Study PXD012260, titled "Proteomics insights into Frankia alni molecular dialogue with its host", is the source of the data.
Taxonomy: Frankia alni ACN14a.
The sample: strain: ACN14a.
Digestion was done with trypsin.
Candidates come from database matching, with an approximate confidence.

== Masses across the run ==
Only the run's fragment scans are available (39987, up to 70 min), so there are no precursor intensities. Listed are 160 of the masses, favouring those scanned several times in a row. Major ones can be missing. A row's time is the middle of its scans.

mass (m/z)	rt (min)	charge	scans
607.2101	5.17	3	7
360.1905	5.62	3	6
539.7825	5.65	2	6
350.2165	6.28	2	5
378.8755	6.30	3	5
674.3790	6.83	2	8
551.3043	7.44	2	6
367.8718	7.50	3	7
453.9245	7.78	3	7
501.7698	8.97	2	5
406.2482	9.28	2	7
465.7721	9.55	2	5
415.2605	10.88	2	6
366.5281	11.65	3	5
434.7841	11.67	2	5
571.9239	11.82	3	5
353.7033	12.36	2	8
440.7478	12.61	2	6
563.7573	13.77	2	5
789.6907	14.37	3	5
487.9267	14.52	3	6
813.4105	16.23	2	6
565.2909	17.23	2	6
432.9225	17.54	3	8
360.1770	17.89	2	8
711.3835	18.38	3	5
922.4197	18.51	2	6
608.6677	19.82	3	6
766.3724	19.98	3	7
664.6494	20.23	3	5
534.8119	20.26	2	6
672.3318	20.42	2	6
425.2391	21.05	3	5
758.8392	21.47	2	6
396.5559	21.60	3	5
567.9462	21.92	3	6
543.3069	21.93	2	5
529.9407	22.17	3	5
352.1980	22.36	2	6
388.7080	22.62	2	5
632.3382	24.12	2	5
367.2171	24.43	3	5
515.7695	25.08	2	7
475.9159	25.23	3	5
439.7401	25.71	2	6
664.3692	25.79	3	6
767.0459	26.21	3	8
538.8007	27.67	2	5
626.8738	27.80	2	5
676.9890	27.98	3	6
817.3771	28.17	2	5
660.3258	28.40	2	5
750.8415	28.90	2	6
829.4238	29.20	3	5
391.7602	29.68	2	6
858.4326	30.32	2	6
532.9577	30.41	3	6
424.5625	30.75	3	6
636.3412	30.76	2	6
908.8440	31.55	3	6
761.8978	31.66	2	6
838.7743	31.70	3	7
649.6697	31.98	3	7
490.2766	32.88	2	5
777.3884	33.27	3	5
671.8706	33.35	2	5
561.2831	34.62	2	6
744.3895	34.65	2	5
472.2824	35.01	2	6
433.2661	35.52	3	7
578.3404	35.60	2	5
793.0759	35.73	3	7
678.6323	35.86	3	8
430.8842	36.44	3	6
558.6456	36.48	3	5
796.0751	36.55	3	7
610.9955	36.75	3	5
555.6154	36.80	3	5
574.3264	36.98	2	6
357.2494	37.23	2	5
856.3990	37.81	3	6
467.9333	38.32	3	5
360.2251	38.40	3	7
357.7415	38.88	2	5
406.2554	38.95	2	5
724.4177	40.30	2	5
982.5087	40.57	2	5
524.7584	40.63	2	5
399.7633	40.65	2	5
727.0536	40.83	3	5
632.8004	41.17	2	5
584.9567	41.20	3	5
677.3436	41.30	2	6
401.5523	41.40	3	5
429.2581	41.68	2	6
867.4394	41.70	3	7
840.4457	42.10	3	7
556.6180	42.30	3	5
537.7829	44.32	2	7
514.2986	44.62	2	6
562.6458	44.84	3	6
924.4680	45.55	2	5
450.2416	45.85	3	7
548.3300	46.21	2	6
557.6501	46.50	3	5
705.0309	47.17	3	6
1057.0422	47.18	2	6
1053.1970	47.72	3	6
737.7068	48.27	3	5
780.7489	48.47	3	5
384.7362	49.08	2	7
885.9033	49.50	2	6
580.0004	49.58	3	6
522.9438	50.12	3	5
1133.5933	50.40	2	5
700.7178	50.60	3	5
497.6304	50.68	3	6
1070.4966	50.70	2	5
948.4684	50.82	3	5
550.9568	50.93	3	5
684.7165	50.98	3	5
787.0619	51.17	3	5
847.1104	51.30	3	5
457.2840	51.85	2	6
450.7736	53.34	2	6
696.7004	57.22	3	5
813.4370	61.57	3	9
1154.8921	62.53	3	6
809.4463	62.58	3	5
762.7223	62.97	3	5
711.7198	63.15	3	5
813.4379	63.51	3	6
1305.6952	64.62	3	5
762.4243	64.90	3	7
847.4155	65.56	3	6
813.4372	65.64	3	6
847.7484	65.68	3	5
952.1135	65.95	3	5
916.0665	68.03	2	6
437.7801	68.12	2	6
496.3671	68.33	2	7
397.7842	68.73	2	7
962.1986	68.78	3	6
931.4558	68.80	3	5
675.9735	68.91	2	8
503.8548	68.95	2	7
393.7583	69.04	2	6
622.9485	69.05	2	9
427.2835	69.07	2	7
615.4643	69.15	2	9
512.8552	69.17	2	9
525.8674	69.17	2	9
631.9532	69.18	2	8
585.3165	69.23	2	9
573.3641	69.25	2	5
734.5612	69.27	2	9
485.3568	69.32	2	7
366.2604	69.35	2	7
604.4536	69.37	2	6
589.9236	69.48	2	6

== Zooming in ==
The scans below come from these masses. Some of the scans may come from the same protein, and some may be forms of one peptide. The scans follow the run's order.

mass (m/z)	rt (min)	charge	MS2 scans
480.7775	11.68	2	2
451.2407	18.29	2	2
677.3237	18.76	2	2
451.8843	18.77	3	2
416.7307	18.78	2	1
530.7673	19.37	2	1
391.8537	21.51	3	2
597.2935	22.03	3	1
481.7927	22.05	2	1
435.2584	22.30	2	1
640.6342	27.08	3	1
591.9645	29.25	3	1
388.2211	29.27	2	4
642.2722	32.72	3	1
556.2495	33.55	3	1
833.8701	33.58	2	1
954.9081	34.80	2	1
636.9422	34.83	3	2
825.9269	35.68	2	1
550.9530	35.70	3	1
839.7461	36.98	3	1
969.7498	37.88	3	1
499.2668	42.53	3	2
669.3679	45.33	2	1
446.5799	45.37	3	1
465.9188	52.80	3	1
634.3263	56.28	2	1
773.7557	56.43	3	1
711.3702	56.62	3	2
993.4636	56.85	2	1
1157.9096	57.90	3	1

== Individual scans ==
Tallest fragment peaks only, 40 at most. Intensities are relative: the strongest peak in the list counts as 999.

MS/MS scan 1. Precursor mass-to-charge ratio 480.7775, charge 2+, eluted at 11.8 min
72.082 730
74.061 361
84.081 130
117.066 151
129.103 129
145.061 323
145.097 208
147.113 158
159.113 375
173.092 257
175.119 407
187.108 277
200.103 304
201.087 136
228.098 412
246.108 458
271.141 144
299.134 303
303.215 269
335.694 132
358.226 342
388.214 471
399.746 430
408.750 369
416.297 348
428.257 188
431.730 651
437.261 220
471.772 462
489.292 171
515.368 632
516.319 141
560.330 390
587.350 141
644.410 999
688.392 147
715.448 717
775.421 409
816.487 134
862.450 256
Candidate: SGTAEVLRK (0.99)
Source protein: Chaperone protein HtpG (htpG, Q0RIP0)
Ions assigned: 147.113 [y1], 303.215 [y2], 416.297 [y3], 515.368 [y4], 644.410 [y5], 715.448 [y6], 358.226 [y6^2], 816.487 [y7], 408.750 [y7^2], 437.261 [y8^2], 145.061 [b2], 246.108 [b3], 129.103 [y1-H2O], 399.746 [y7-H2O^2], 428.257 [y8-H2O^2], 228.098 [b3-H2O], 299.134 [b4-H2O], 117.066 [a2], 471.772 [precursor-H2O^2], 145.097 [int(TA-CO)], 173.092 [int(TA)], 201.087 [int(AE)], 72.082 [V immonium], 74.061 [T immonium], 84.081 [K-NH3 immonium]
Probable co-eluting peptide: VSSQAWKR/2 at m/z 481.26, with 175.119 [y1], 187.108 [b2], 489.292 [y3], 560.330 [y4], 688.392 [y5], 775.421 [y6], 862.450 [y7]

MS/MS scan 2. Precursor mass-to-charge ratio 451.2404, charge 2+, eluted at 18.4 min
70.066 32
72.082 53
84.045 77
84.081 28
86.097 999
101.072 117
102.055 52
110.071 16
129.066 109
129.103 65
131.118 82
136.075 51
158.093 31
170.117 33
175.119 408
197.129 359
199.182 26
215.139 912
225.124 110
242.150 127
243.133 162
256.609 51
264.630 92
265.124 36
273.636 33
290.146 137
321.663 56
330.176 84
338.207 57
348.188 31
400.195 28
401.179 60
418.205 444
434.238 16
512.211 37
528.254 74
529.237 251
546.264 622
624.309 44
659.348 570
Candidate: EILQQDR (0.99)
Source protein: Chaperone protein HtpG (htpG, Q0RIP0)
Ions assigned: 175.119 [y1], 290.146 [y2], 418.205 [y3], 546.264 [y4], 273.636 [y4^2], 659.348 [y5], 330.176 [y5^2], 243.133 [b2], 158.093 [y1-NH3], 400.195 [y3-H2O], 401.179 [y3-NH3], 528.254 [y4-H2O], 529.237 [y4-NH3], 264.630 [y4-H2O^2], 265.124 [y4-NH3^2], 321.663 [y5-NH3^2], 225.124 [b2-H2O], 338.207 [b3-H2O], 102.055 [a1], 215.139 [a2], 242.150 [int(LQ)], 84.045 [E-H2O immonium], 86.097 [L/I immonium], 101.072 [Q immonium]

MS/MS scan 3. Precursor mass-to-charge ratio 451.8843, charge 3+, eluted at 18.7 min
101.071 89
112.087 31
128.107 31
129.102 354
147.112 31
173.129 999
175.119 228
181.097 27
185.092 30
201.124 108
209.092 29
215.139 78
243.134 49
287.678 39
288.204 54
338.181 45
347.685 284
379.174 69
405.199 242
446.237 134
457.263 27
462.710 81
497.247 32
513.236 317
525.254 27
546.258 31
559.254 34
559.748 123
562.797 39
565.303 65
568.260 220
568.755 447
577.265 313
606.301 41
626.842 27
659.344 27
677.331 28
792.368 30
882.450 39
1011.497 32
Candidate: SLQTDDAERYR (0.99)
Source protein: Chaperone protein HtpG (htpG, Q0RIP0)
Ions assigned: 175.119 [y1], 338.181 [y2], 347.685 [y5^2], 405.199 [y6^2], 462.710 [y7^2], 513.236 [y8^2], 577.265 [y9^2], 201.124 [b2], 606.301 [y4-NH3], 677.331 [y5-NH3], 792.368 [y6-NH3], 568.260 [y9-H2O^2], 568.755 [y9-NH3^2], 173.129 [a2], 101.071 [Q immonium], 112.087 [R-NH3 immonium]

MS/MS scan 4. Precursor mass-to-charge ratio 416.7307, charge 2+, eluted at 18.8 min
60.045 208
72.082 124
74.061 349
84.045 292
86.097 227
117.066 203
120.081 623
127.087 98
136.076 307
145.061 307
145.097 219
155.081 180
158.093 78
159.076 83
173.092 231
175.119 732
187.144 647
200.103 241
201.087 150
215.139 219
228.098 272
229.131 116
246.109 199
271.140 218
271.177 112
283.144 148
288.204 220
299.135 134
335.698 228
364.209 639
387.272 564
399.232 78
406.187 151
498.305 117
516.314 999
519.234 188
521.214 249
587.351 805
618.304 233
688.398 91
Relative to scan 1, this peptide measures about 128.09 Da lighter. The peaks in common include scan 1's b2 and b3. Shifted by that mass: that scan's y2 to 175.119 (y1 here), y3 to 288.204 (y2 here), y4 to 387.272 (y3 here), y5 to 516.314 (y4 here), y6 to 587.351 (y5 here).
Candidate: SGTAEVLR (0.99)
Source protein: Chaperone protein HtpG (htpG, Q0RIP0)
Ions assigned: 175.119 [y1], 288.204 [y2], 387.272 [y3], 516.314 [y4], 587.351 [y5], 688.398 [y6], 145.061 [b2], 246.109 [b3], 158.093 [y1-NH3], 271.177 [y2-NH3], 498.305 [y4-H2O], 335.698 [y6-H2O^2], 364.209 [y7-H2O^2], 228.098 [b3-H2O], 299.135 [b4-H2O], 60.045 [a1], 117.066 [a2], 145.097 [int(TA-CO)], 155.081 [int(TA-H2O)], 159.076 [int(GT)], 173.092 [int(TA)], 201.087 [int(AE)], 72.082 [V immonium], 74.061 [T immonium], 84.045 [E-H2O immonium], 86.097 [L/I immonium]

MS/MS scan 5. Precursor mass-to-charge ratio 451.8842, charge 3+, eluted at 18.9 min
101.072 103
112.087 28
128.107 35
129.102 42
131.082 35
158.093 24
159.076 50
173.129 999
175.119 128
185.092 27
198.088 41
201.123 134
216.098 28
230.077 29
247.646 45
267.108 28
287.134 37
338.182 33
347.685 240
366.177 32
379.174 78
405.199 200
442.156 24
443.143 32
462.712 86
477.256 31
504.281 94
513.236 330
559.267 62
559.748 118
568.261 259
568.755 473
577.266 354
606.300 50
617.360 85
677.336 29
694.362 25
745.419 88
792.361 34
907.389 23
The same precursor as scan 3 and at about the same time. Shared peaks include that scan's b2, y1, y2, y5^2, y6^2, y7^2, y8^2 and y9^2.
Candidate: SLQTDDAERYR (0.99)
Source protein: Chaperone protein HtpG (htpG, Q0RIP0)
Ions assigned: 175.119 [y1], 338.182 [y2], 247.646 [y3^2], 694.362 [y5], 347.685 [y5^2], 405.199 [y6^2], 462.712 [y7^2], 513.236 [y8^2], 577.266 [y9^2], 201.123 [b2], 158.093 [y1-NH3], 477.256 [y3-NH3], 606.300 [y4-NH3], 677.336 [y5-NH3], 792.361 [y6-NH3], 907.389 [y7-NH3], 568.261 [y9-H2O^2], 568.755 [y9-NH3^2], 173.129 [a2], 101.072 [Q immonium], 112.087 [R-NH3 immonium]

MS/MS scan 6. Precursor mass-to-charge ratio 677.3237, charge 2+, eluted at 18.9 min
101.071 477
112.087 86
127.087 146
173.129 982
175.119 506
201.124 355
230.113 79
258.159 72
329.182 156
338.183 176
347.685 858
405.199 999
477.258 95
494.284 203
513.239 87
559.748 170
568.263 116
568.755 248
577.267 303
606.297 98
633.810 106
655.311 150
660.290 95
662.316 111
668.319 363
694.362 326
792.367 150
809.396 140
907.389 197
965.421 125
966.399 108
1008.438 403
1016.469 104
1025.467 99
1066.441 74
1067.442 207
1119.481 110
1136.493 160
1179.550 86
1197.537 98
Same neutral mass as scan 3, in a different charge state and at about the same time. The peaks in common include scan 3's b2, y1, y2, y5^2, y6^2, y8^2 and y9^2.
Candidate: SLQTDDAERYR (0.99)
Source protein: Chaperone protein HtpG (htpG, Q0RIP0)
Ions assigned: 175.119 [y1], 338.183 [y2], 494.284 [y3], 694.362 [y5], 347.685 [y5^2], 809.396 [y6], 405.199 [y6^2], 1025.467 [y8], 513.239 [y8^2], 577.267 [y9^2], 633.810 [y10^2], 201.124 [b2], 329.182 [b3], 660.290 [b6], 1016.469 [b9], 477.258 [y3-NH3], 606.297 [y4-NH3], 792.367 [y6-NH3], 907.389 [y7-NH3], 1008.438 [y8-NH3], 1136.493 [y9-NH3], 568.263 [y9-H2O^2], 568.755 [y9-NH3^2], 173.129 [a2], 668.319 [precursor-H2O^2], 230.113 [int(QT)], 101.071 [Q immonium], 112.087 [R-NH3 immonium]

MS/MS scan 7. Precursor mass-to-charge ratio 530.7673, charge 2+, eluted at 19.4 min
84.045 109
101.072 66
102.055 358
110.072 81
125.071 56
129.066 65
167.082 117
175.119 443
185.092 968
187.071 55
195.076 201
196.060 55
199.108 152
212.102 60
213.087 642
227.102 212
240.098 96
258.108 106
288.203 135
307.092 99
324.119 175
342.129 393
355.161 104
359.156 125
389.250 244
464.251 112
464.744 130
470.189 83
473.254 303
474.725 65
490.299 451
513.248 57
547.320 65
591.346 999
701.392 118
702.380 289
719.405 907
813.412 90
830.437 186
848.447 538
Candidate: DPEQTTTLR (0.99)
Source protein: Chaperone protein HtpG (htpG, Q0RIP0)
Ions assigned: 175.119 [y1], 288.203 [y2], 389.250 [y3], 490.299 [y4], 591.346 [y5], 719.405 [y6], 848.447 [y7], 473.254 [y8^2], 213.087 [b2], 342.129 [b3], 470.189 [b4], 701.392 [y6-H2O], 702.380 [y6-NH3], 830.437 [y7-H2O], 464.251 [y8-H2O^2], 464.744 [y8-NH3^2], 195.076 [b2-H2O], 324.119 [b3-H2O], 185.092 [a2], 199.108 [int(PE-CO)], 227.102 [int(PE)], 240.098 [int(EQ-H2O)], 258.108 [int(EQ)], 355.161 [int(PEQ)], 359.156 [int(EQT)], 84.045 [E-H2O immonium], 101.072 [Q immonium], 102.055 [E immonium]

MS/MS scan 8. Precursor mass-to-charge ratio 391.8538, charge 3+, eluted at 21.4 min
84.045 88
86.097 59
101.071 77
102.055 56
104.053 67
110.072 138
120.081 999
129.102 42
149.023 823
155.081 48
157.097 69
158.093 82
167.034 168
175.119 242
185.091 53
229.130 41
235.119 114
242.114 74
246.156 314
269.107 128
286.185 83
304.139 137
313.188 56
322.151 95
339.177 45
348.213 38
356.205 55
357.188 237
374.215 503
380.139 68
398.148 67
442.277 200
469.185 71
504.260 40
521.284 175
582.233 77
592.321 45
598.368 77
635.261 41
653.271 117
Candidate: SPHMEAFQAR (0.99)
Source protein: Chaperone protein HtpG (htpG, Q0RIP0)
Ions assigned: 175.119 [y1], 246.156 [y2], 374.215 [y3], 521.284 [y4], 592.321 [y5], 185.091 [b2], 322.151 [b3], 582.233 [b5], 653.271 [b6], 158.093 [y1-NH3], 229.130 [y2-NH3], 356.205 [y3-H2O], 357.188 [y3-NH3], 504.260 [y4-NH3], 304.139 [b3-H2O], 635.261 [b6-H2O], 157.097 [a2], 235.119 [int(PH)], 269.107 [int(HM)], 380.139 [int(HME-H2O)], 398.148 [int(HME)], 469.185 [int(HMEA)], 84.045 [E-H2O immonium], 101.071 [Q immonium], 102.055 [E immonium], 104.053 [M immonium], 110.072 [H immonium], 120.081 [F immonium]

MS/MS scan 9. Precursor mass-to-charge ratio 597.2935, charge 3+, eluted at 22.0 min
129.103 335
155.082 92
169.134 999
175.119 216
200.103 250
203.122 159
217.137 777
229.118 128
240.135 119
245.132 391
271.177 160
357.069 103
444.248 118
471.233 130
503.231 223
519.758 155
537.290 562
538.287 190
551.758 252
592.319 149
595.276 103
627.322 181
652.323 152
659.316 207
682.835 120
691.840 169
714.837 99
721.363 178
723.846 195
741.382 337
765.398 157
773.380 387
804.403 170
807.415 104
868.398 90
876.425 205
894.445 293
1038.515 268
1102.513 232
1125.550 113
Candidate: LMVEKSPHM(ox)EAFQAR (0.99)
Source protein: Chaperone protein HtpG (htpG, Q0RIP0)
Ions assigned: 175.119 [y1], 592.319 [y5], 721.363 [y6], 868.398 [y7], 503.231 [y8^2], 1102.513 [y9], 551.758 [y9^2], 595.276 [y10^2], 659.316 [y11^2], 723.846 [y12^2], 773.380 [y13^2], 245.132 [b2], 804.403 [y7-CH4SO], 471.233 [y8-CH4SO^2], 1038.515 [y9-CH4SO], 519.758 [y9-CH4SO^2], 1125.550 [y10-CH4SO], 627.322 [y11-CH4SO^2], 691.840 [y12-CH4SO^2], 714.837 [y12-H2O^2], 741.382 [y13-CH4SO^2], 217.137 [a2], 444.248 [int(VEKS)]

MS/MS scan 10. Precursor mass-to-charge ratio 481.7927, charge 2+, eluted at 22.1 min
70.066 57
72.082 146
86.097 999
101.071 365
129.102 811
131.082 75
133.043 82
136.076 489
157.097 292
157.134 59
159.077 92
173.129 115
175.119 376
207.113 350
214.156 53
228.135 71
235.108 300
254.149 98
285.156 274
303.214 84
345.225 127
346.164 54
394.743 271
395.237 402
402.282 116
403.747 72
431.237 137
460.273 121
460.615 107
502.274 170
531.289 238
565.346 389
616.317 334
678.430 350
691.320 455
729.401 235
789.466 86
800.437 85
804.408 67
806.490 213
Candidate: GVQLYVKR (0.99)
Source protein: Chaperone protein HtpG (htpG, Q0RIP0)
Ions assigned: 175.119 [y1], 303.214 [y2], 402.282 [y3], 565.346 [y4], 678.430 [y5], 806.490 [y6], 403.747 [y6^2], 157.097 [b2], 285.156 [b3], 789.466 [y6-NH3], 395.237 [y6-NH3^2], 129.102 [a2], 228.135 [int(VQ)], 72.082 [V immonium], 86.097 [L/I immonium], 101.071 [Q immonium], 136.076 [Y immonium]
Probable co-eluting peptide: YALNAANAR/2 at m/z 482.25, with 235.108 [b2], 431.237 [y4], 502.274 [y5], 616.317 [y6], 729.401 [y7], 800.437 [y8]

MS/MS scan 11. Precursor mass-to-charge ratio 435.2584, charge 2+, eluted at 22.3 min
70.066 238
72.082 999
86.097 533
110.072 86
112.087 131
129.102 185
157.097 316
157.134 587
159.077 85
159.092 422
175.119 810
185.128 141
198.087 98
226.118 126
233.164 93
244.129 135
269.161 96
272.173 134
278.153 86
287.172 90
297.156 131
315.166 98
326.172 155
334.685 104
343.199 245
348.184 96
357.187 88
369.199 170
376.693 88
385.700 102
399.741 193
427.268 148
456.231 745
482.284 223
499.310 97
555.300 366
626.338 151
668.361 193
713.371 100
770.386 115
Candidate: ALWARPR (0.99)
Source protein: Chaperone protein HtpG (htpG, Q0RIP0)
Ions assigned: 175.119 [y1], 272.173 [y2], 499.310 [y4], 343.199 [y5^2], 399.741 [y6^2], 185.128 [b2], 482.284 [y4-NH3], 668.361 [y5-NH3], 334.685 [y5-NH3^2], 157.134 [a2], 70.066 [P immonium], 86.097 [L/I immonium], 112.087 [R-NH3 immonium], 159.092 [W immonium]

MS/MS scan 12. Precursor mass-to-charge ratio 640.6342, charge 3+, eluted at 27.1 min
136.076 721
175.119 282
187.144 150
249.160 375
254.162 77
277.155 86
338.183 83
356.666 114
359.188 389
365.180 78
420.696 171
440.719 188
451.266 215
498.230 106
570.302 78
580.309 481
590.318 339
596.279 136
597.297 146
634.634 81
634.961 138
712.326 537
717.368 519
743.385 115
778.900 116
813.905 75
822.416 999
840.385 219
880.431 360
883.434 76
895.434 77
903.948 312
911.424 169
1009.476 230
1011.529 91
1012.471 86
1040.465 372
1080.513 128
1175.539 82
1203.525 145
Candidate: PRDEVDQAEYHELYR (0.99)
Source protein: Chaperone protein HtpG (htpG, Q0RIP0)
Ions assigned: 175.119 [y1], 338.183 [y2], 451.266 [y3], 580.309 [y4], 717.368 [y5], 359.188 [y5^2], 880.431 [y6], 440.719 [y6^2], 1009.476 [y7], 1080.513 [y8], 254.162 [b2], 498.230 [b4], 597.297 [b5], 712.326 [b6], 356.666 [b6^2], 840.385 [b7], 420.696 [b7^2], 911.424 [b8], 1040.465 [b9], 1203.525 [b10], 596.279 [y9-NH3^2], 1012.471 [a9], 1175.539 [a10], 634.634 [precursor-H2O^3], 634.961 [precursor-NH3^3], 249.160 [int(LY-CO)], 277.155 [int(LY)], 136.076 [Y immonium]

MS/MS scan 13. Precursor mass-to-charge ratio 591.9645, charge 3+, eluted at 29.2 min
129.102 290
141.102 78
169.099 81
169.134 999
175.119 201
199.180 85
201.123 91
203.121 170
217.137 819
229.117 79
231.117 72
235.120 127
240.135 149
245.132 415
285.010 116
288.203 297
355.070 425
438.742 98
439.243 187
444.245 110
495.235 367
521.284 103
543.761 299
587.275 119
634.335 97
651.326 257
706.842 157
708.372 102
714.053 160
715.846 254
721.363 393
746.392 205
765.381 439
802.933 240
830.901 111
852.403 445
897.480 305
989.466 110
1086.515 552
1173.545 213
Compared with scan 9, this peptide measures about 15.99 Da lighter. The peaks in common include scan 9's b2, y1 and y6. Moved by the same mass, divided by the ion's charge: scan 9's y7 to 852.403, y8^2 to 495.235, y9 to 1086.515, y9^2 to 543.761, y10^2 to 587.275.
Candidate: LMVEKSPHMEAFQAR (0.99)
Source protein: Chaperone protein HtpG (htpG, Q0RIP0)
Ions assigned: 175.119 [y1], 521.284 [y4], 721.363 [y6], 852.403 [y7], 989.466 [y8], 495.235 [y8^2], 1086.515 [y9], 543.761 [y9^2], 1173.545 [y10], 587.275 [y10^2], 651.326 [y11^2], 715.846 [y12^2], 765.381 [y13^2], 830.901 [y14^2], 245.132 [b2], 706.842 [y12-H2O^2], 217.137 [a2], 201.123 [int(VE-CO)], 203.121 [int(MV-CO)], 229.117 [int(VE)], 231.117 [int(MV)], 235.120 [int(PH)], 444.245 [int(VEKS)]

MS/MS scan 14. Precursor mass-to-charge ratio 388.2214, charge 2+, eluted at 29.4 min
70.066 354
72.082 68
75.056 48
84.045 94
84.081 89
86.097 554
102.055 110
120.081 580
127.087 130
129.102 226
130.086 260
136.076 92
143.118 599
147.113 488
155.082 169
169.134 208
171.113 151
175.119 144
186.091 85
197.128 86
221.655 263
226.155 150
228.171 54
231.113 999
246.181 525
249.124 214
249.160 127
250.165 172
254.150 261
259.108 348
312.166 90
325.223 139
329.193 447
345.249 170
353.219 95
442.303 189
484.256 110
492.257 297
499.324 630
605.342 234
Candidate: EFGPVVK (0.99)
Source protein: Chaperone protein HtpG (htpG, Q0RIP0)
Ions assigned: 147.113 [y1], 246.181 [y2], 345.249 [y3], 442.303 [y4], 221.655 [y4^2], 499.324 [y5], 250.165 [y5^2], 129.102 [y1-H2O], 130.086 [y1-NH3], 228.171 [y2-H2O], 259.108 [b2-H2O], 102.055 [a1], 249.124 [a2], 127.087 [int(GP-CO)], 155.082 [int(GP)], 169.134 [int(PV-CO)], 197.128 [int(PV)], 254.150 [int(GPV)], 353.219 [int(GPVV)], 70.066 [P immonium], 72.082 [V immonium], 84.045 [E-H2O immonium], 84.081 [K-NH3 immonium], 120.081 [F immonium]

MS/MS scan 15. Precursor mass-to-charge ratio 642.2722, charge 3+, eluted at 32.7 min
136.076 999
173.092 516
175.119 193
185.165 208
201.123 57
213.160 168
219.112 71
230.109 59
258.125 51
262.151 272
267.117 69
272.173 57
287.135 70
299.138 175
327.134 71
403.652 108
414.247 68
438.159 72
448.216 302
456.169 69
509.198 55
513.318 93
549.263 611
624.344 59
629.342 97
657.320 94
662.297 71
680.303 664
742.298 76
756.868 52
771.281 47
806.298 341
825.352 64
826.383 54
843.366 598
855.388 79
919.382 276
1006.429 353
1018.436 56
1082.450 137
Candidate: M(ox)KDGQDDIYYMTGESR (0.99)
Source protein: Chaperone protein HtpG (htpG, Q0RIP0)
Ions assigned: 175.119 [y1], 262.151 [y2], 448.216 [y4], 549.263 [y5], 680.303 [y6], 843.366 [y7], 1006.429 [y8], 806.298 [b7], 403.652 [b7^2], 919.382 [b8], 1082.450 [b9], 662.297 [y6-H2O], 258.125 [b2-H2O], 742.298 [b7-CH4SO], 855.388 [b8-CH4SO], 299.138 [int(YY-CO)], 327.134 [int(YY)], 136.076 [Y immonium]

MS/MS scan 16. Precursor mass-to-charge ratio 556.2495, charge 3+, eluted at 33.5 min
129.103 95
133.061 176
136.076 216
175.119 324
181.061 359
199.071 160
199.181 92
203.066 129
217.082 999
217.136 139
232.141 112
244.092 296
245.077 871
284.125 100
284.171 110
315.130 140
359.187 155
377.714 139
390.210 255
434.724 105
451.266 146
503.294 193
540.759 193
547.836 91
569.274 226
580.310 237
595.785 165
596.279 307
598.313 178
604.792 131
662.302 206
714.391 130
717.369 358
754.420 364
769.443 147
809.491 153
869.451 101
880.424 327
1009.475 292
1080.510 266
Relative to scan 12, this peptide measures about 253.15 Da lighter. Shared peaks include scan 12's y1, y3, y4, y5, y5^2, y6, y7 and y8. Moved by the same mass: scan 12's b4 to 245.077 (b2 here).
Candidate: DEVDQAEYHELYR (0.99)
Source protein: Chaperone protein HtpG (htpG, Q0RIP0)
Ions assigned: 175.119 [y1], 451.266 [y3], 580.310 [y4], 717.369 [y5], 359.187 [y5^2], 880.424 [y6], 1009.475 [y7], 1080.510 [y8], 540.759 [y8^2], 604.792 [y9^2], 662.302 [y10^2], 245.077 [b2], 595.785 [y9-H2O^2], 596.279 [y9-NH3^2], 217.082 [a2], 244.092 [int(DQ)], 315.130 [int(DQA)], 136.076 [Y immonium]

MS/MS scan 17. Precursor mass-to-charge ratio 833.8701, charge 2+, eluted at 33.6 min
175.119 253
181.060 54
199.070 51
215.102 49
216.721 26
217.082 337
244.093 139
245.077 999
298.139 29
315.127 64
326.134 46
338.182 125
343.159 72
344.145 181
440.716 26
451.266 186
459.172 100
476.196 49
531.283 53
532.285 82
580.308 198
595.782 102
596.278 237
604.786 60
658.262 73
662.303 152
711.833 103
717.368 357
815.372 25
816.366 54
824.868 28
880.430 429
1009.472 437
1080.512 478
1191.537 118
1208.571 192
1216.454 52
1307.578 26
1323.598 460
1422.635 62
Same neutral mass as scan 16, in a different charge state and at about the same time. Recurring here: that scan's y3, y4, y5, y6, y7, y8, y9^2 and y10^2.
Candidate: DEVDQAEYHELYR (0.99)
Source protein: Chaperone protein HtpG (htpG, Q0RIP0)
Ions assigned: 175.119 [y1], 338.182 [y2], 451.266 [y3], 580.308 [y4], 717.368 [y5], 880.430 [y6], 440.716 [y6^2], 1009.472 [y7], 1080.512 [y8], 1208.571 [y9], 604.786 [y9^2], 1323.598 [y10], 662.303 [y10^2], 711.833 [y11^2], 245.077 [b2], 344.145 [b3], 459.172 [b4], 658.262 [b6], 1191.537 [y9-NH3], 595.782 [y9-H2O^2], 596.278 [y9-NH3^2], 326.134 [b3-H2O], 217.082 [a2], 824.868 [precursor-H2O^2], 215.102 [int(VD)], 244.093 [int(DQ)], 315.127 [int(DQA)], 343.159 [int(VDQ)]

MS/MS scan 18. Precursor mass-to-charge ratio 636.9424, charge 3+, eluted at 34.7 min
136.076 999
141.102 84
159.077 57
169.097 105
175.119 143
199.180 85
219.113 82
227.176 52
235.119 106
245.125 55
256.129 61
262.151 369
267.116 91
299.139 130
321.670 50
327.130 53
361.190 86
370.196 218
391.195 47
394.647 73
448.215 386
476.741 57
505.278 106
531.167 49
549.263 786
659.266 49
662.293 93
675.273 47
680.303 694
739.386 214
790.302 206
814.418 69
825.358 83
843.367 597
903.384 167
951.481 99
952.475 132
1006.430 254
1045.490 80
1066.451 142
Relative to scan 15, the neutral mass is about 15.99 Da lighter. Recurring here: that scan's y1, y2, y4, y5, y6, y7 and y8. Shifted by that mass: scan 15's b7 to 790.302, b8 to 903.384, b9 to 1066.451.
Candidate: MKDGQDDIYYMTGESR (0.99)
Source protein: Chaperone protein HtpG (htpG, Q0RIP0)
Ions assigned: 175.119 [y1], 262.151 [y2], 391.195 [y3], 448.215 [y4], 549.263 [y5], 680.303 [y6], 843.367 [y7], 1006.430 [y8], 675.273 [b6], 790.302 [b7], 903.384 [b8], 1066.451 [b9], 245.125 [y2-NH3], 662.293 [y6-H2O], 825.358 [y7-H2O], 159.077 [int(TG)], 136.076 [Y immonium]

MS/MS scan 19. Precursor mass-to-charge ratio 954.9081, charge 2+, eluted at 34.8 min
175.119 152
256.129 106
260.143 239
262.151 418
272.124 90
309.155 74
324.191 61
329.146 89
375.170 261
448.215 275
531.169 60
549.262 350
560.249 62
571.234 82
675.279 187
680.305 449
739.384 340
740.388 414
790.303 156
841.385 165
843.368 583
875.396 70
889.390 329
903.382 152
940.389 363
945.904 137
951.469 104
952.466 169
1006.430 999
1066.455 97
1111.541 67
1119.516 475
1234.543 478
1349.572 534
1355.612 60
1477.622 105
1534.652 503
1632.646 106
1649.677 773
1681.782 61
Same neutral mass as scan 18, in a different charge state and at about the same time. Recurring here: scan 18's b9, y1, y2, y4, y5, y6, y7 and y8.
Candidate: MKDGQDDIYYMTGESR (0.99)
Source protein: Chaperone protein HtpG (htpG, Q0RIP0)
Ions assigned: 175.119 [y1], 262.151 [y2], 448.215 [y4], 549.262 [y5], 680.305 [y6], 843.368 [y7], 1006.430 [y8], 1119.516 [y9], 1234.543 [y10], 1349.572 [y11], 1477.622 [y12], 1534.652 [y13], 1649.677 [y14], 889.390 [y15^2], 260.143 [b2], 375.170 [b3], 560.249 [b5], 675.279 [b6], 790.303 [b7], 903.382 [b8], 1066.455 [b9], 1632.646 [y14-NH3], 875.396 [a8], 945.904 [precursor-H2O^2]

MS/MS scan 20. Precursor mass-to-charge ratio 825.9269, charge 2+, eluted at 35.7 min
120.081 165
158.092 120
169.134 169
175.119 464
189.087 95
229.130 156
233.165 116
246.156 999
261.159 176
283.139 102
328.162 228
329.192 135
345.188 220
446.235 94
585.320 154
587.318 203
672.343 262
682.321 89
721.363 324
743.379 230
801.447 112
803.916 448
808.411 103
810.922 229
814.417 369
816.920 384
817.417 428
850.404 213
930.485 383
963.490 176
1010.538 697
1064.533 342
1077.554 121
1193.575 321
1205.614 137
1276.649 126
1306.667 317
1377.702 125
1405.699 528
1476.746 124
Candidate: STRIETLEFQAEAR (0.99)
Source protein: Chaperone protein HtpG (htpG, Q0RIP0)
Ions assigned: 175.119 [y1], 246.156 [y2], 446.235 [y4], 721.363 [y6], 850.404 [y7], 963.490 [y8], 1064.533 [y9], 1193.575 [y10], 1306.667 [y11], 189.087 [b2], 345.188 [b3], 587.318 [b5], 801.447 [b7], 930.485 [b8], 1077.554 [b9], 1205.614 [b10], 1276.649 [b11], 1405.699 [b12], 1476.746 [b13], 158.092 [y1-NH3], 229.130 [y2-NH3], 328.162 [b3-NH3], 1377.702 [a12], 816.920 [precursor-H2O^2], 817.417 [precursor-NH3^2], 120.081 [F immonium]

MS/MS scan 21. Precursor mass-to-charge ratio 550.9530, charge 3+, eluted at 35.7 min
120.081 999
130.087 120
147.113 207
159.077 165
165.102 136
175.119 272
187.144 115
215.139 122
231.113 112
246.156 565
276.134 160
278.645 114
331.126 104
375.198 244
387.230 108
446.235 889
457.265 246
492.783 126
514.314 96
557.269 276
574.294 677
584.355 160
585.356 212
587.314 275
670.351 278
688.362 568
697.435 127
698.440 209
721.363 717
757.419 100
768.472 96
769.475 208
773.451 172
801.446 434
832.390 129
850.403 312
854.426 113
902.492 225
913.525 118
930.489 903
The same neutral mass as scan 20, at another charge and at about the same time. The peaks in common include that scan's b5, b7, b8, y1, y2, y4, y6 and y7.
Candidate: STRIETLEFQAEAR (0.99)
Source protein: Chaperone protein HtpG (htpG, Q0RIP0)
Ions assigned: 175.119 [y1], 246.156 [y2], 375.198 [y3], 446.235 [y4], 574.294 [y5], 721.363 [y6], 850.403 [y7], 587.314 [b5], 688.362 [b6], 801.446 [b7], 930.489 [b8], 557.269 [y5-NH3], 278.645 [y5-H2O^2], 832.390 [y7-H2O], 670.351 [b6-H2O], 773.451 [a7], 902.492 [a8], 187.144 [int(TL-CO)], 215.139 [int(TL)], 276.134 [int(FQ)], 457.265 [int(IETL)], 120.081 [F immonium]

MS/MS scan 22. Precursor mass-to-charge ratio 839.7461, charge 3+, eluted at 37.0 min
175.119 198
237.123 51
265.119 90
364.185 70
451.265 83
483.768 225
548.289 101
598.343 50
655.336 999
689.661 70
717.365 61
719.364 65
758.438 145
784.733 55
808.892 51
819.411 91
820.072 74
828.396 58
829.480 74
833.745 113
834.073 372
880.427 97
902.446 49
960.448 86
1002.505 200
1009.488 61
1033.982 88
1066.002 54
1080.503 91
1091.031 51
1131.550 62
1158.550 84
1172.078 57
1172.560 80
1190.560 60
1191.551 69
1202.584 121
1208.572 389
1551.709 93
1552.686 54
Relative to scan 12, the neutral mass is about 597.34 Da heavier. Recurring here: scan 12's y1, y3, y5, y6, y7 and y8. Moved by the same mass, divided by the ion's charge: that scan's b6^2 to 655.336 (b11^2 here), b7^2 to 719.364 (b12^2 here).
Candidate: ALWARPRDEVDQAEYHELYR (0.99)
Source protein: Chaperone protein HtpG (htpG, Q0RIP0)
Ions assigned: 175.119 [y1], 451.265 [y3], 717.365 [y5], 880.427 [y6], 1009.488 [y7], 1080.503 [y8], 1208.572 [y9], 1551.709 [y12], 960.448 [y15^2], 598.343 [b5], 483.768 [b8^2], 548.289 [b9^2], 655.336 [b11^2], 719.364 [b12^2], 819.411 [b14^2], 1033.982 [b17^2], 1172.078 [b19^2], 1190.560 [y9-H2O], 1191.551 [y9-NH3], 1158.550 [y18-NH3^2], 833.745 [precursor-H2O^3], 834.073 [precursor-NH3^3]

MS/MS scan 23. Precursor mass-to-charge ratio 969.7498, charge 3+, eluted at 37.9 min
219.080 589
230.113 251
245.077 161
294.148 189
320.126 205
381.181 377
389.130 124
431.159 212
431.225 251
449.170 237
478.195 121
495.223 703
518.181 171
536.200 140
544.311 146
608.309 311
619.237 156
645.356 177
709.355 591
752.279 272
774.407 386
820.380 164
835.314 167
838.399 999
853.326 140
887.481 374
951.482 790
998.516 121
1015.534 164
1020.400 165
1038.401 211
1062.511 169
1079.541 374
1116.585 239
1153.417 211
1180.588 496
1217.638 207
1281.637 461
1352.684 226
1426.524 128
Candidate: M(ox)ATESTDTGGADTGDEATTQIETLNSM(ox)K (0.99)
Source protein: Chaperone protein HtpG (htpG, Q0RIP0)
Ions assigned: 294.148 [y2], 381.181 [y3], 495.223 [y4], 608.309 [y5], 709.355 [y6], 838.399 [y7], 951.482 [y8], 1079.541 [y9], 1180.588 [y10], 1281.637 [y11], 1352.684 [y12], 219.080 [b2], 320.126 [b3], 449.170 [b4], 536.200 [b5], 752.279 [b7], 853.326 [b8], 1038.401 [b11], 1426.524 [b15], 431.225 [y4-CH4SO], 478.195 [y4-NH3], 544.311 [y5-CH4SO], 645.356 [y6-CH4SO], 820.380 [y7-H2O], 887.481 [y8-CH4SO], 1062.511 [y9-NH3], 1116.585 [y10-CH4SO], 1217.638 [y11-CH4SO], 431.159 [b4-H2O], 619.237 [b6-H2O], 835.314 [b8-H2O], 1020.400 [b11-H2O], 230.113 [int(TQ)], 245.077 [int(DE)], 389.130 [int(DTGD)]

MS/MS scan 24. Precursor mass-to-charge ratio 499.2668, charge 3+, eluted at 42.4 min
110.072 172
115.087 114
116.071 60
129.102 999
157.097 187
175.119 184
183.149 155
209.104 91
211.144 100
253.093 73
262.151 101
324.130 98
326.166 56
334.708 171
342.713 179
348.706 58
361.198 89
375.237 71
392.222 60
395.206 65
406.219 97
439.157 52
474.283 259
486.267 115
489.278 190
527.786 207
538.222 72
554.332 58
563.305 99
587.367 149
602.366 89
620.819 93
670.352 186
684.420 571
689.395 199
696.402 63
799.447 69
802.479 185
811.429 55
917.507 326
Candidate: GVVDAHDLSLNISR (0.99)
Source protein: Chaperone protein HtpG (htpG, Q0RIP0)
Ions assigned: 175.119 [y1], 262.151 [y2], 375.237 [y3], 489.278 [y4], 602.366 [y5], 689.395 [y6], 802.479 [y7], 917.507 [y8], 527.786 [y9^2], 563.305 [y10^2], 620.819 [y11^2], 670.352 [y12^2], 157.097 [b2], 129.102 [a2], 209.104 [int(AH)], 253.093 [int(HD)], 324.130 [int(DAH)], 439.157 [int(DAHD)], 110.072 [H immonium]
Probable co-eluting peptide: GGKKDPLDPLLWR/3 at m/z 498.95, with 361.198 [y2], 474.283 [y3], 486.267 [b5], 587.367 [y4], 684.420 [y5], 696.402 [b7], 799.447 [y6], 811.429 [b8]

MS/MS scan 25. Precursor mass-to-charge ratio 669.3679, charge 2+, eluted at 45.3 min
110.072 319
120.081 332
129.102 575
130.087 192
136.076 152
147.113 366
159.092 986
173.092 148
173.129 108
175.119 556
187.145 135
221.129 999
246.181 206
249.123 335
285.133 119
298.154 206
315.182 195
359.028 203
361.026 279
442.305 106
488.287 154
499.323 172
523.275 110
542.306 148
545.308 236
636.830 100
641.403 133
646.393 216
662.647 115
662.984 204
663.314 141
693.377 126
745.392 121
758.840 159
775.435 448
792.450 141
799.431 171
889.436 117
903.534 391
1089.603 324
Relative to scan 14, the neutral mass is about 562.29 Da heavier. Shared peaks include that scan's y1, y2, y4 and y5.
Candidate: TFWKEFGPVVK (0.99)
Source protein: Chaperone protein HtpG (htpG, Q0RIP0)
Ions assigned: 147.113 [y1], 246.181 [y2], 442.305 [y4], 499.323 [y5], 646.393 [y6], 775.435 [y7], 903.534 [y8], 1089.603 [y9], 545.308 [y9^2], 249.123 [b2], 129.102 [y1-H2O], 130.087 [y1-NH3], 221.129 [a2], 315.182 [int(WK)], 120.081 [F immonium], 159.092 [W immonium]

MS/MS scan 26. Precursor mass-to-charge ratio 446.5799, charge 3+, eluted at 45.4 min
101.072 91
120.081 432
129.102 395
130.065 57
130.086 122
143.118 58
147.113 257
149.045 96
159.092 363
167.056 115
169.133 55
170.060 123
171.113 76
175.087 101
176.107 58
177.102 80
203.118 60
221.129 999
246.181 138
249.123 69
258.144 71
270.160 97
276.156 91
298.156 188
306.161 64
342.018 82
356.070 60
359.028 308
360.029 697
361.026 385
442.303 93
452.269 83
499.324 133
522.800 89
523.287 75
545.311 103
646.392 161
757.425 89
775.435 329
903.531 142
Same neutral mass as scan 25, at another charge and at about the same time. The peaks in common include that scan's y1, y2, y4, y5, y6, y7, y8 and y9^2.
Candidate: TFWKEFGPVVK (0.99)
Source protein: Chaperone protein HtpG (htpG, Q0RIP0)
Ions assigned: 147.113 [y1], 246.181 [y2], 442.303 [y4], 499.324 [y5], 646.392 [y6], 775.435 [y7], 903.531 [y8], 452.269 [y8^2], 545.311 [y9^2], 249.123 [b2], 129.102 [y1-H2O], 130.086 [y1-NH3], 757.425 [y7-H2O], 221.129 [a2], 258.144 [int(KE)], 120.081 [F immonium], 159.092 [W immonium]

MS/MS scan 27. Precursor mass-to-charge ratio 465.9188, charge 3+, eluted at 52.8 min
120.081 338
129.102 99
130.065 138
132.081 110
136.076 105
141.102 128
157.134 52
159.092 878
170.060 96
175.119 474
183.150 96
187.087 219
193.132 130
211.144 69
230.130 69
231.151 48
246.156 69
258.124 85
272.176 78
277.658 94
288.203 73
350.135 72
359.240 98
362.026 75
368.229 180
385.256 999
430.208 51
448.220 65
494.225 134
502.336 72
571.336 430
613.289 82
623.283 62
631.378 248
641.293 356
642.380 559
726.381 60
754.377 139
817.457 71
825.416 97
Candidate: KYSDFIAWPIR (0.99)
Source protein: Chaperone protein HtpG (htpG, Q0RIP0)
Ions assigned: 175.119 [y1], 288.203 [y2], 385.256 [y3], 193.132 [y3^2], 571.336 [y4], 494.225 [b4], 641.293 [b5], 754.377 [b6], 825.416 [b7], 368.229 [y3-NH3], 277.658 [y4-NH3^2], 623.283 [b5-H2O], 726.381 [a6], 183.150 [int(PI-CO)], 211.144 [int(PI)], 230.130 [int(AW-CO)], 258.124 [int(AW)], 350.135 [int(SDF)], 120.081 [F immonium], 136.076 [Y immonium], 159.092 [W immonium]

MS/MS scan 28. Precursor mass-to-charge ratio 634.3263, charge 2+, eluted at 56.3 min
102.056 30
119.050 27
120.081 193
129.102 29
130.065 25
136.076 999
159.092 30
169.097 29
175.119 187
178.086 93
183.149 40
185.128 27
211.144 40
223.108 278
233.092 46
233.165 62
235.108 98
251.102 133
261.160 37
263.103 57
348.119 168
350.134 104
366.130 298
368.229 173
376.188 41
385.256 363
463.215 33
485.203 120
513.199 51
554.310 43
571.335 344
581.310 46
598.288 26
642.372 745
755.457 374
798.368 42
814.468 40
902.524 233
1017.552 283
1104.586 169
Against scan 27, this peptide measures about 128.10 Da lighter. The peaks in common include scan 27's y1, y3 and y4. Moved by the same mass: that scan's b4 to 366.130 (b3 here), b5 to 513.199 (b4 here).
Candidate: YSDFIAWPIR (0.99)
Source protein: Chaperone protein HtpG (htpG, Q0RIP0)
Ions assigned: 175.119 [y1], 385.256 [y3], 571.335 [y4], 642.372 [y5], 755.457 [y6], 902.524 [y7], 1017.552 [y8], 1104.586 [y9], 251.102 [b2], 366.130 [b3], 513.199 [b4], 368.229 [y3-NH3], 554.310 [y4-NH3], 233.092 [b2-H2O], 348.119 [b3-H2O], 223.108 [a2], 485.203 [a4], 183.149 [int(PI-CO)], 185.128 [int(IA)], 211.144 [int(PI)], 233.165 [int(FI-CO)], 235.108 [int(DF-CO)], 261.160 [int(FI)], 263.103 [int(DF)], 350.134 [int(SDF)], 376.188 [int(DFI)], 120.081 [F immonium], 136.076 [Y immonium], 159.092 [W immonium]

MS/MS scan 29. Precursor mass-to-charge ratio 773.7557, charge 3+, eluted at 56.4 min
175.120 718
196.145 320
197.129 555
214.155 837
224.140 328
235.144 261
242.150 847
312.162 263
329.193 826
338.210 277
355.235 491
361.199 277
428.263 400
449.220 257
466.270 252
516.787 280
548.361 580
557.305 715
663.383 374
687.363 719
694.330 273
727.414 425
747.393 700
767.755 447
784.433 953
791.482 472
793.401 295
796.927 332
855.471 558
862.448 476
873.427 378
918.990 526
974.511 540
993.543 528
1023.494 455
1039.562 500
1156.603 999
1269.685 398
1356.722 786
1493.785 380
Candidate: QLLQLMVHSIYSDKDIFLR (0.99)
Source protein: Chaperone protein HtpG (htpG, Q0RIP0)
Ions assigned: 175.120 [y1], 548.361 [y4], 663.383 [y5], 791.482 [y6], 993.543 [y8], 1156.603 [y9], 1269.685 [y10], 1356.722 [y11], 1493.785 [y12], 747.393 [y12^2], 796.927 [y13^2], 862.448 [y14^2], 918.990 [y15^2], 1039.562 [y17^2], 242.150 [b2], 355.235 [b3], 727.414 [b6], 974.511 [y16-NH3^2], 224.140 [b2-H2O], 338.210 [b3-NH3], 466.270 [b4-NH3], 516.787 [b9-H2O^2], 214.155 [a2], 767.755 [precursor-H2O^3]

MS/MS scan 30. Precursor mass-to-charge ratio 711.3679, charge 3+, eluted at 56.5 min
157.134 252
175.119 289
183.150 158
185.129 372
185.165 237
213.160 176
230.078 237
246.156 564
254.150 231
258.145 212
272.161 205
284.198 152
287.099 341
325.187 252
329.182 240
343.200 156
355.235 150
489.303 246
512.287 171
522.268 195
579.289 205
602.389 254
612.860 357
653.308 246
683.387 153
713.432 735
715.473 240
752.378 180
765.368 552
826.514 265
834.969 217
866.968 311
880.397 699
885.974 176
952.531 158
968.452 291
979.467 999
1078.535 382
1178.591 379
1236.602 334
Candidate: DNGIGM(ox)SRDEVVQLIGTIAK (0.90)
Source protein: Chaperone protein HtpG (htpG, Q0RIP0)
Ions assigned: 489.303 [y5], 602.389 [y6], 715.473 [y7], 866.968 [y16^2], 230.078 [b2], 287.099 [b3], 834.969 [y16-CH4SO^2]

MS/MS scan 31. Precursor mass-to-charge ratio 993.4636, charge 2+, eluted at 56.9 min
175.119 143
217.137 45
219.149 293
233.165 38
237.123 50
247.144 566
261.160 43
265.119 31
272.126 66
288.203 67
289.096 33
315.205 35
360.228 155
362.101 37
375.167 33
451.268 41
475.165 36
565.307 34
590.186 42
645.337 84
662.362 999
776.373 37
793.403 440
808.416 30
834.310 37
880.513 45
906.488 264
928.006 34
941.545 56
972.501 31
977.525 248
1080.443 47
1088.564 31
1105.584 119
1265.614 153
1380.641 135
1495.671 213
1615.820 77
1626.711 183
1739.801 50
Candidate: VFIMDDC(cam)QALMPNYLR (0.99)
Source protein: Chaperone protein HtpG (htpG, Q0RIP0)
Ions assigned: 175.119 [y1], 288.203 [y2], 451.268 [y3], 565.307 [y4], 662.362 [y5], 793.403 [y6], 906.488 [y7], 977.525 [y8], 1105.584 [y9], 1265.614 [y10], 1380.641 [y11], 1495.671 [y12], 1626.711 [y13], 1739.801 [y14], 247.144 [b2], 360.228 [b3], 1080.443 [b9], 645.337 [y5-NH3], 776.373 [y6-NH3], 1088.564 [y9-NH3], 219.149 [a2], 233.165 [int(FI-CO)], 261.160 [int(FI)], 289.096 [int(C(cam)Q)], 362.101 [int(MDD)], 375.167 [int(PNY)], 475.165 [int(DC(cam)QA)]

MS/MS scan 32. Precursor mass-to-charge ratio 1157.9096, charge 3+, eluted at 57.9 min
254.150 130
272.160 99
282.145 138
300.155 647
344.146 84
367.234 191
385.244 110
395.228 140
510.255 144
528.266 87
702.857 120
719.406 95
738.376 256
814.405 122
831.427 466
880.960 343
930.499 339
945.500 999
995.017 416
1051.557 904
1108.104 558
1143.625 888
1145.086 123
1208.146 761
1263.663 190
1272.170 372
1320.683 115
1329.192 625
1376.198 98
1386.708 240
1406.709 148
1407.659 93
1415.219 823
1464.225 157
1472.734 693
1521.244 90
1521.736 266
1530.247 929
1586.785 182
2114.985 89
Candidate: EGLLDDGDNQEAILEVVSVASTRDPEQTTTLR (0.99)
Source protein: Chaperone protein HtpG (htpG, Q0RIP0)
Ions assigned: 719.406 [y6], 945.500 [y8], 702.857 [y12^2], 738.376 [y13^2], 831.427 [y15^2], 880.960 [y16^2], 930.499 [y17^2], 995.017 [y18^2], 1051.557 [y19^2], 1108.104 [y20^2], 1143.625 [y21^2], 1208.146 [y22^2], 1272.170 [y23^2], 1329.192 [y24^2], 1386.708 [y25^2], 1415.219 [y26^2], 1472.734 [y27^2], 1530.247 [y28^2], 1586.785 [y29^2], 300.155 [b3], 528.266 [b5], 1263.663 [y23-NH3^2], 1320.683 [y24-NH3^2], 1406.709 [y26-NH3^2], 1464.225 [y27-NH3^2], 1521.244 [y28-H2O^2], 1521.736 [y28-NH3^2], 282.145 [b3-H2O], 395.228 [b4-H2O], 510.255 [b5-H2O], 272.160 [a3], 344.146 [int(LDD)], 385.244 [int(VVSV)]

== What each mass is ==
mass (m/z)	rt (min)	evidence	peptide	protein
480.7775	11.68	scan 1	SGTAEVLRK	htpG
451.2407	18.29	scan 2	EILQQDR	htpG
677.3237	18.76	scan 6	SLQTDDAERYR	htpG
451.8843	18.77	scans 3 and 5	SLQTDDAERYR	htpG
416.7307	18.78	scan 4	SGTAEVLR	htpG
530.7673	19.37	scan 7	DPEQTTTLR	htpG
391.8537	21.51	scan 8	SPHMEAFQAR	htpG
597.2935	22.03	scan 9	LMVEKSPHM(ox)EAFQAR	htpG
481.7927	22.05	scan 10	GVQLYVKR	htpG
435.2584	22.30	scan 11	ALWARPR	htpG
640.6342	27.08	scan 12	PRDEVDQAEYHELYR	htpG
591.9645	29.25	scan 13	LMVEKSPHMEAFQAR	htpG
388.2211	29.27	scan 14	EFGPVVK	htpG
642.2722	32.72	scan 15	M(ox)KDGQDDIYYMTGESR	htpG
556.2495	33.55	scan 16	DEVDQAEYHELYR	htpG
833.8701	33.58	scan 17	DEVDQAEYHELYR	htpG
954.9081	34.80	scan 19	MKDGQDDIYYMTGESR	htpG
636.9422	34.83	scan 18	MKDGQDDIYYMTGESR	htpG
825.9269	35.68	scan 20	STRIETLEFQAEAR	htpG
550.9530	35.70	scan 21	STRIETLEFQAEAR	htpG
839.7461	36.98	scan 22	ALWARPRDEVDQAEYHELYR	htpG
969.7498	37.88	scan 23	M(ox)ATESTDTGGADTGDEATTQIETLNSM(ox)K	htpG
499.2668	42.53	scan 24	GVVDAHDLSLNISR	htpG
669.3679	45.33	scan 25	TFWKEFGPVVK	htpG
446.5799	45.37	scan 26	TFWKEFGPVVK	htpG
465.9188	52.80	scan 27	KYSDFIAWPIR	htpG
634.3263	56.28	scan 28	YSDFIAWPIR	htpG
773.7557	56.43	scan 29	QLLQLMVHSIYSDKDIFLR	htpG
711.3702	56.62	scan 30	DNGIGM(ox)SRDEVVQLIGTIAK	htpG
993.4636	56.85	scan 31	VFIMDDC(cam)QALMPNYLR	htpG
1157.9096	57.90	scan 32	EGLLDDGDNQEAILEVVSVASTRDPEQTTTLR	htpG

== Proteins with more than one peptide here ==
- Scans 1, 2, 3, 4, 5, 6, 7, 8, 9, 10, 11, 12, 13, 14, 15, 16, 17, 18, 19, 20, 21, 22, 23, 24, 25, 26, 27, 28, 29, 30, 31 and 32: 24 peptides of Chaperone protein HtpG (htpG, Q0RIP0). These scans cover residues 6-38, 85-113, 209-267, 312-335, 339-359, 378-431 and 437-467 of its 647 residues.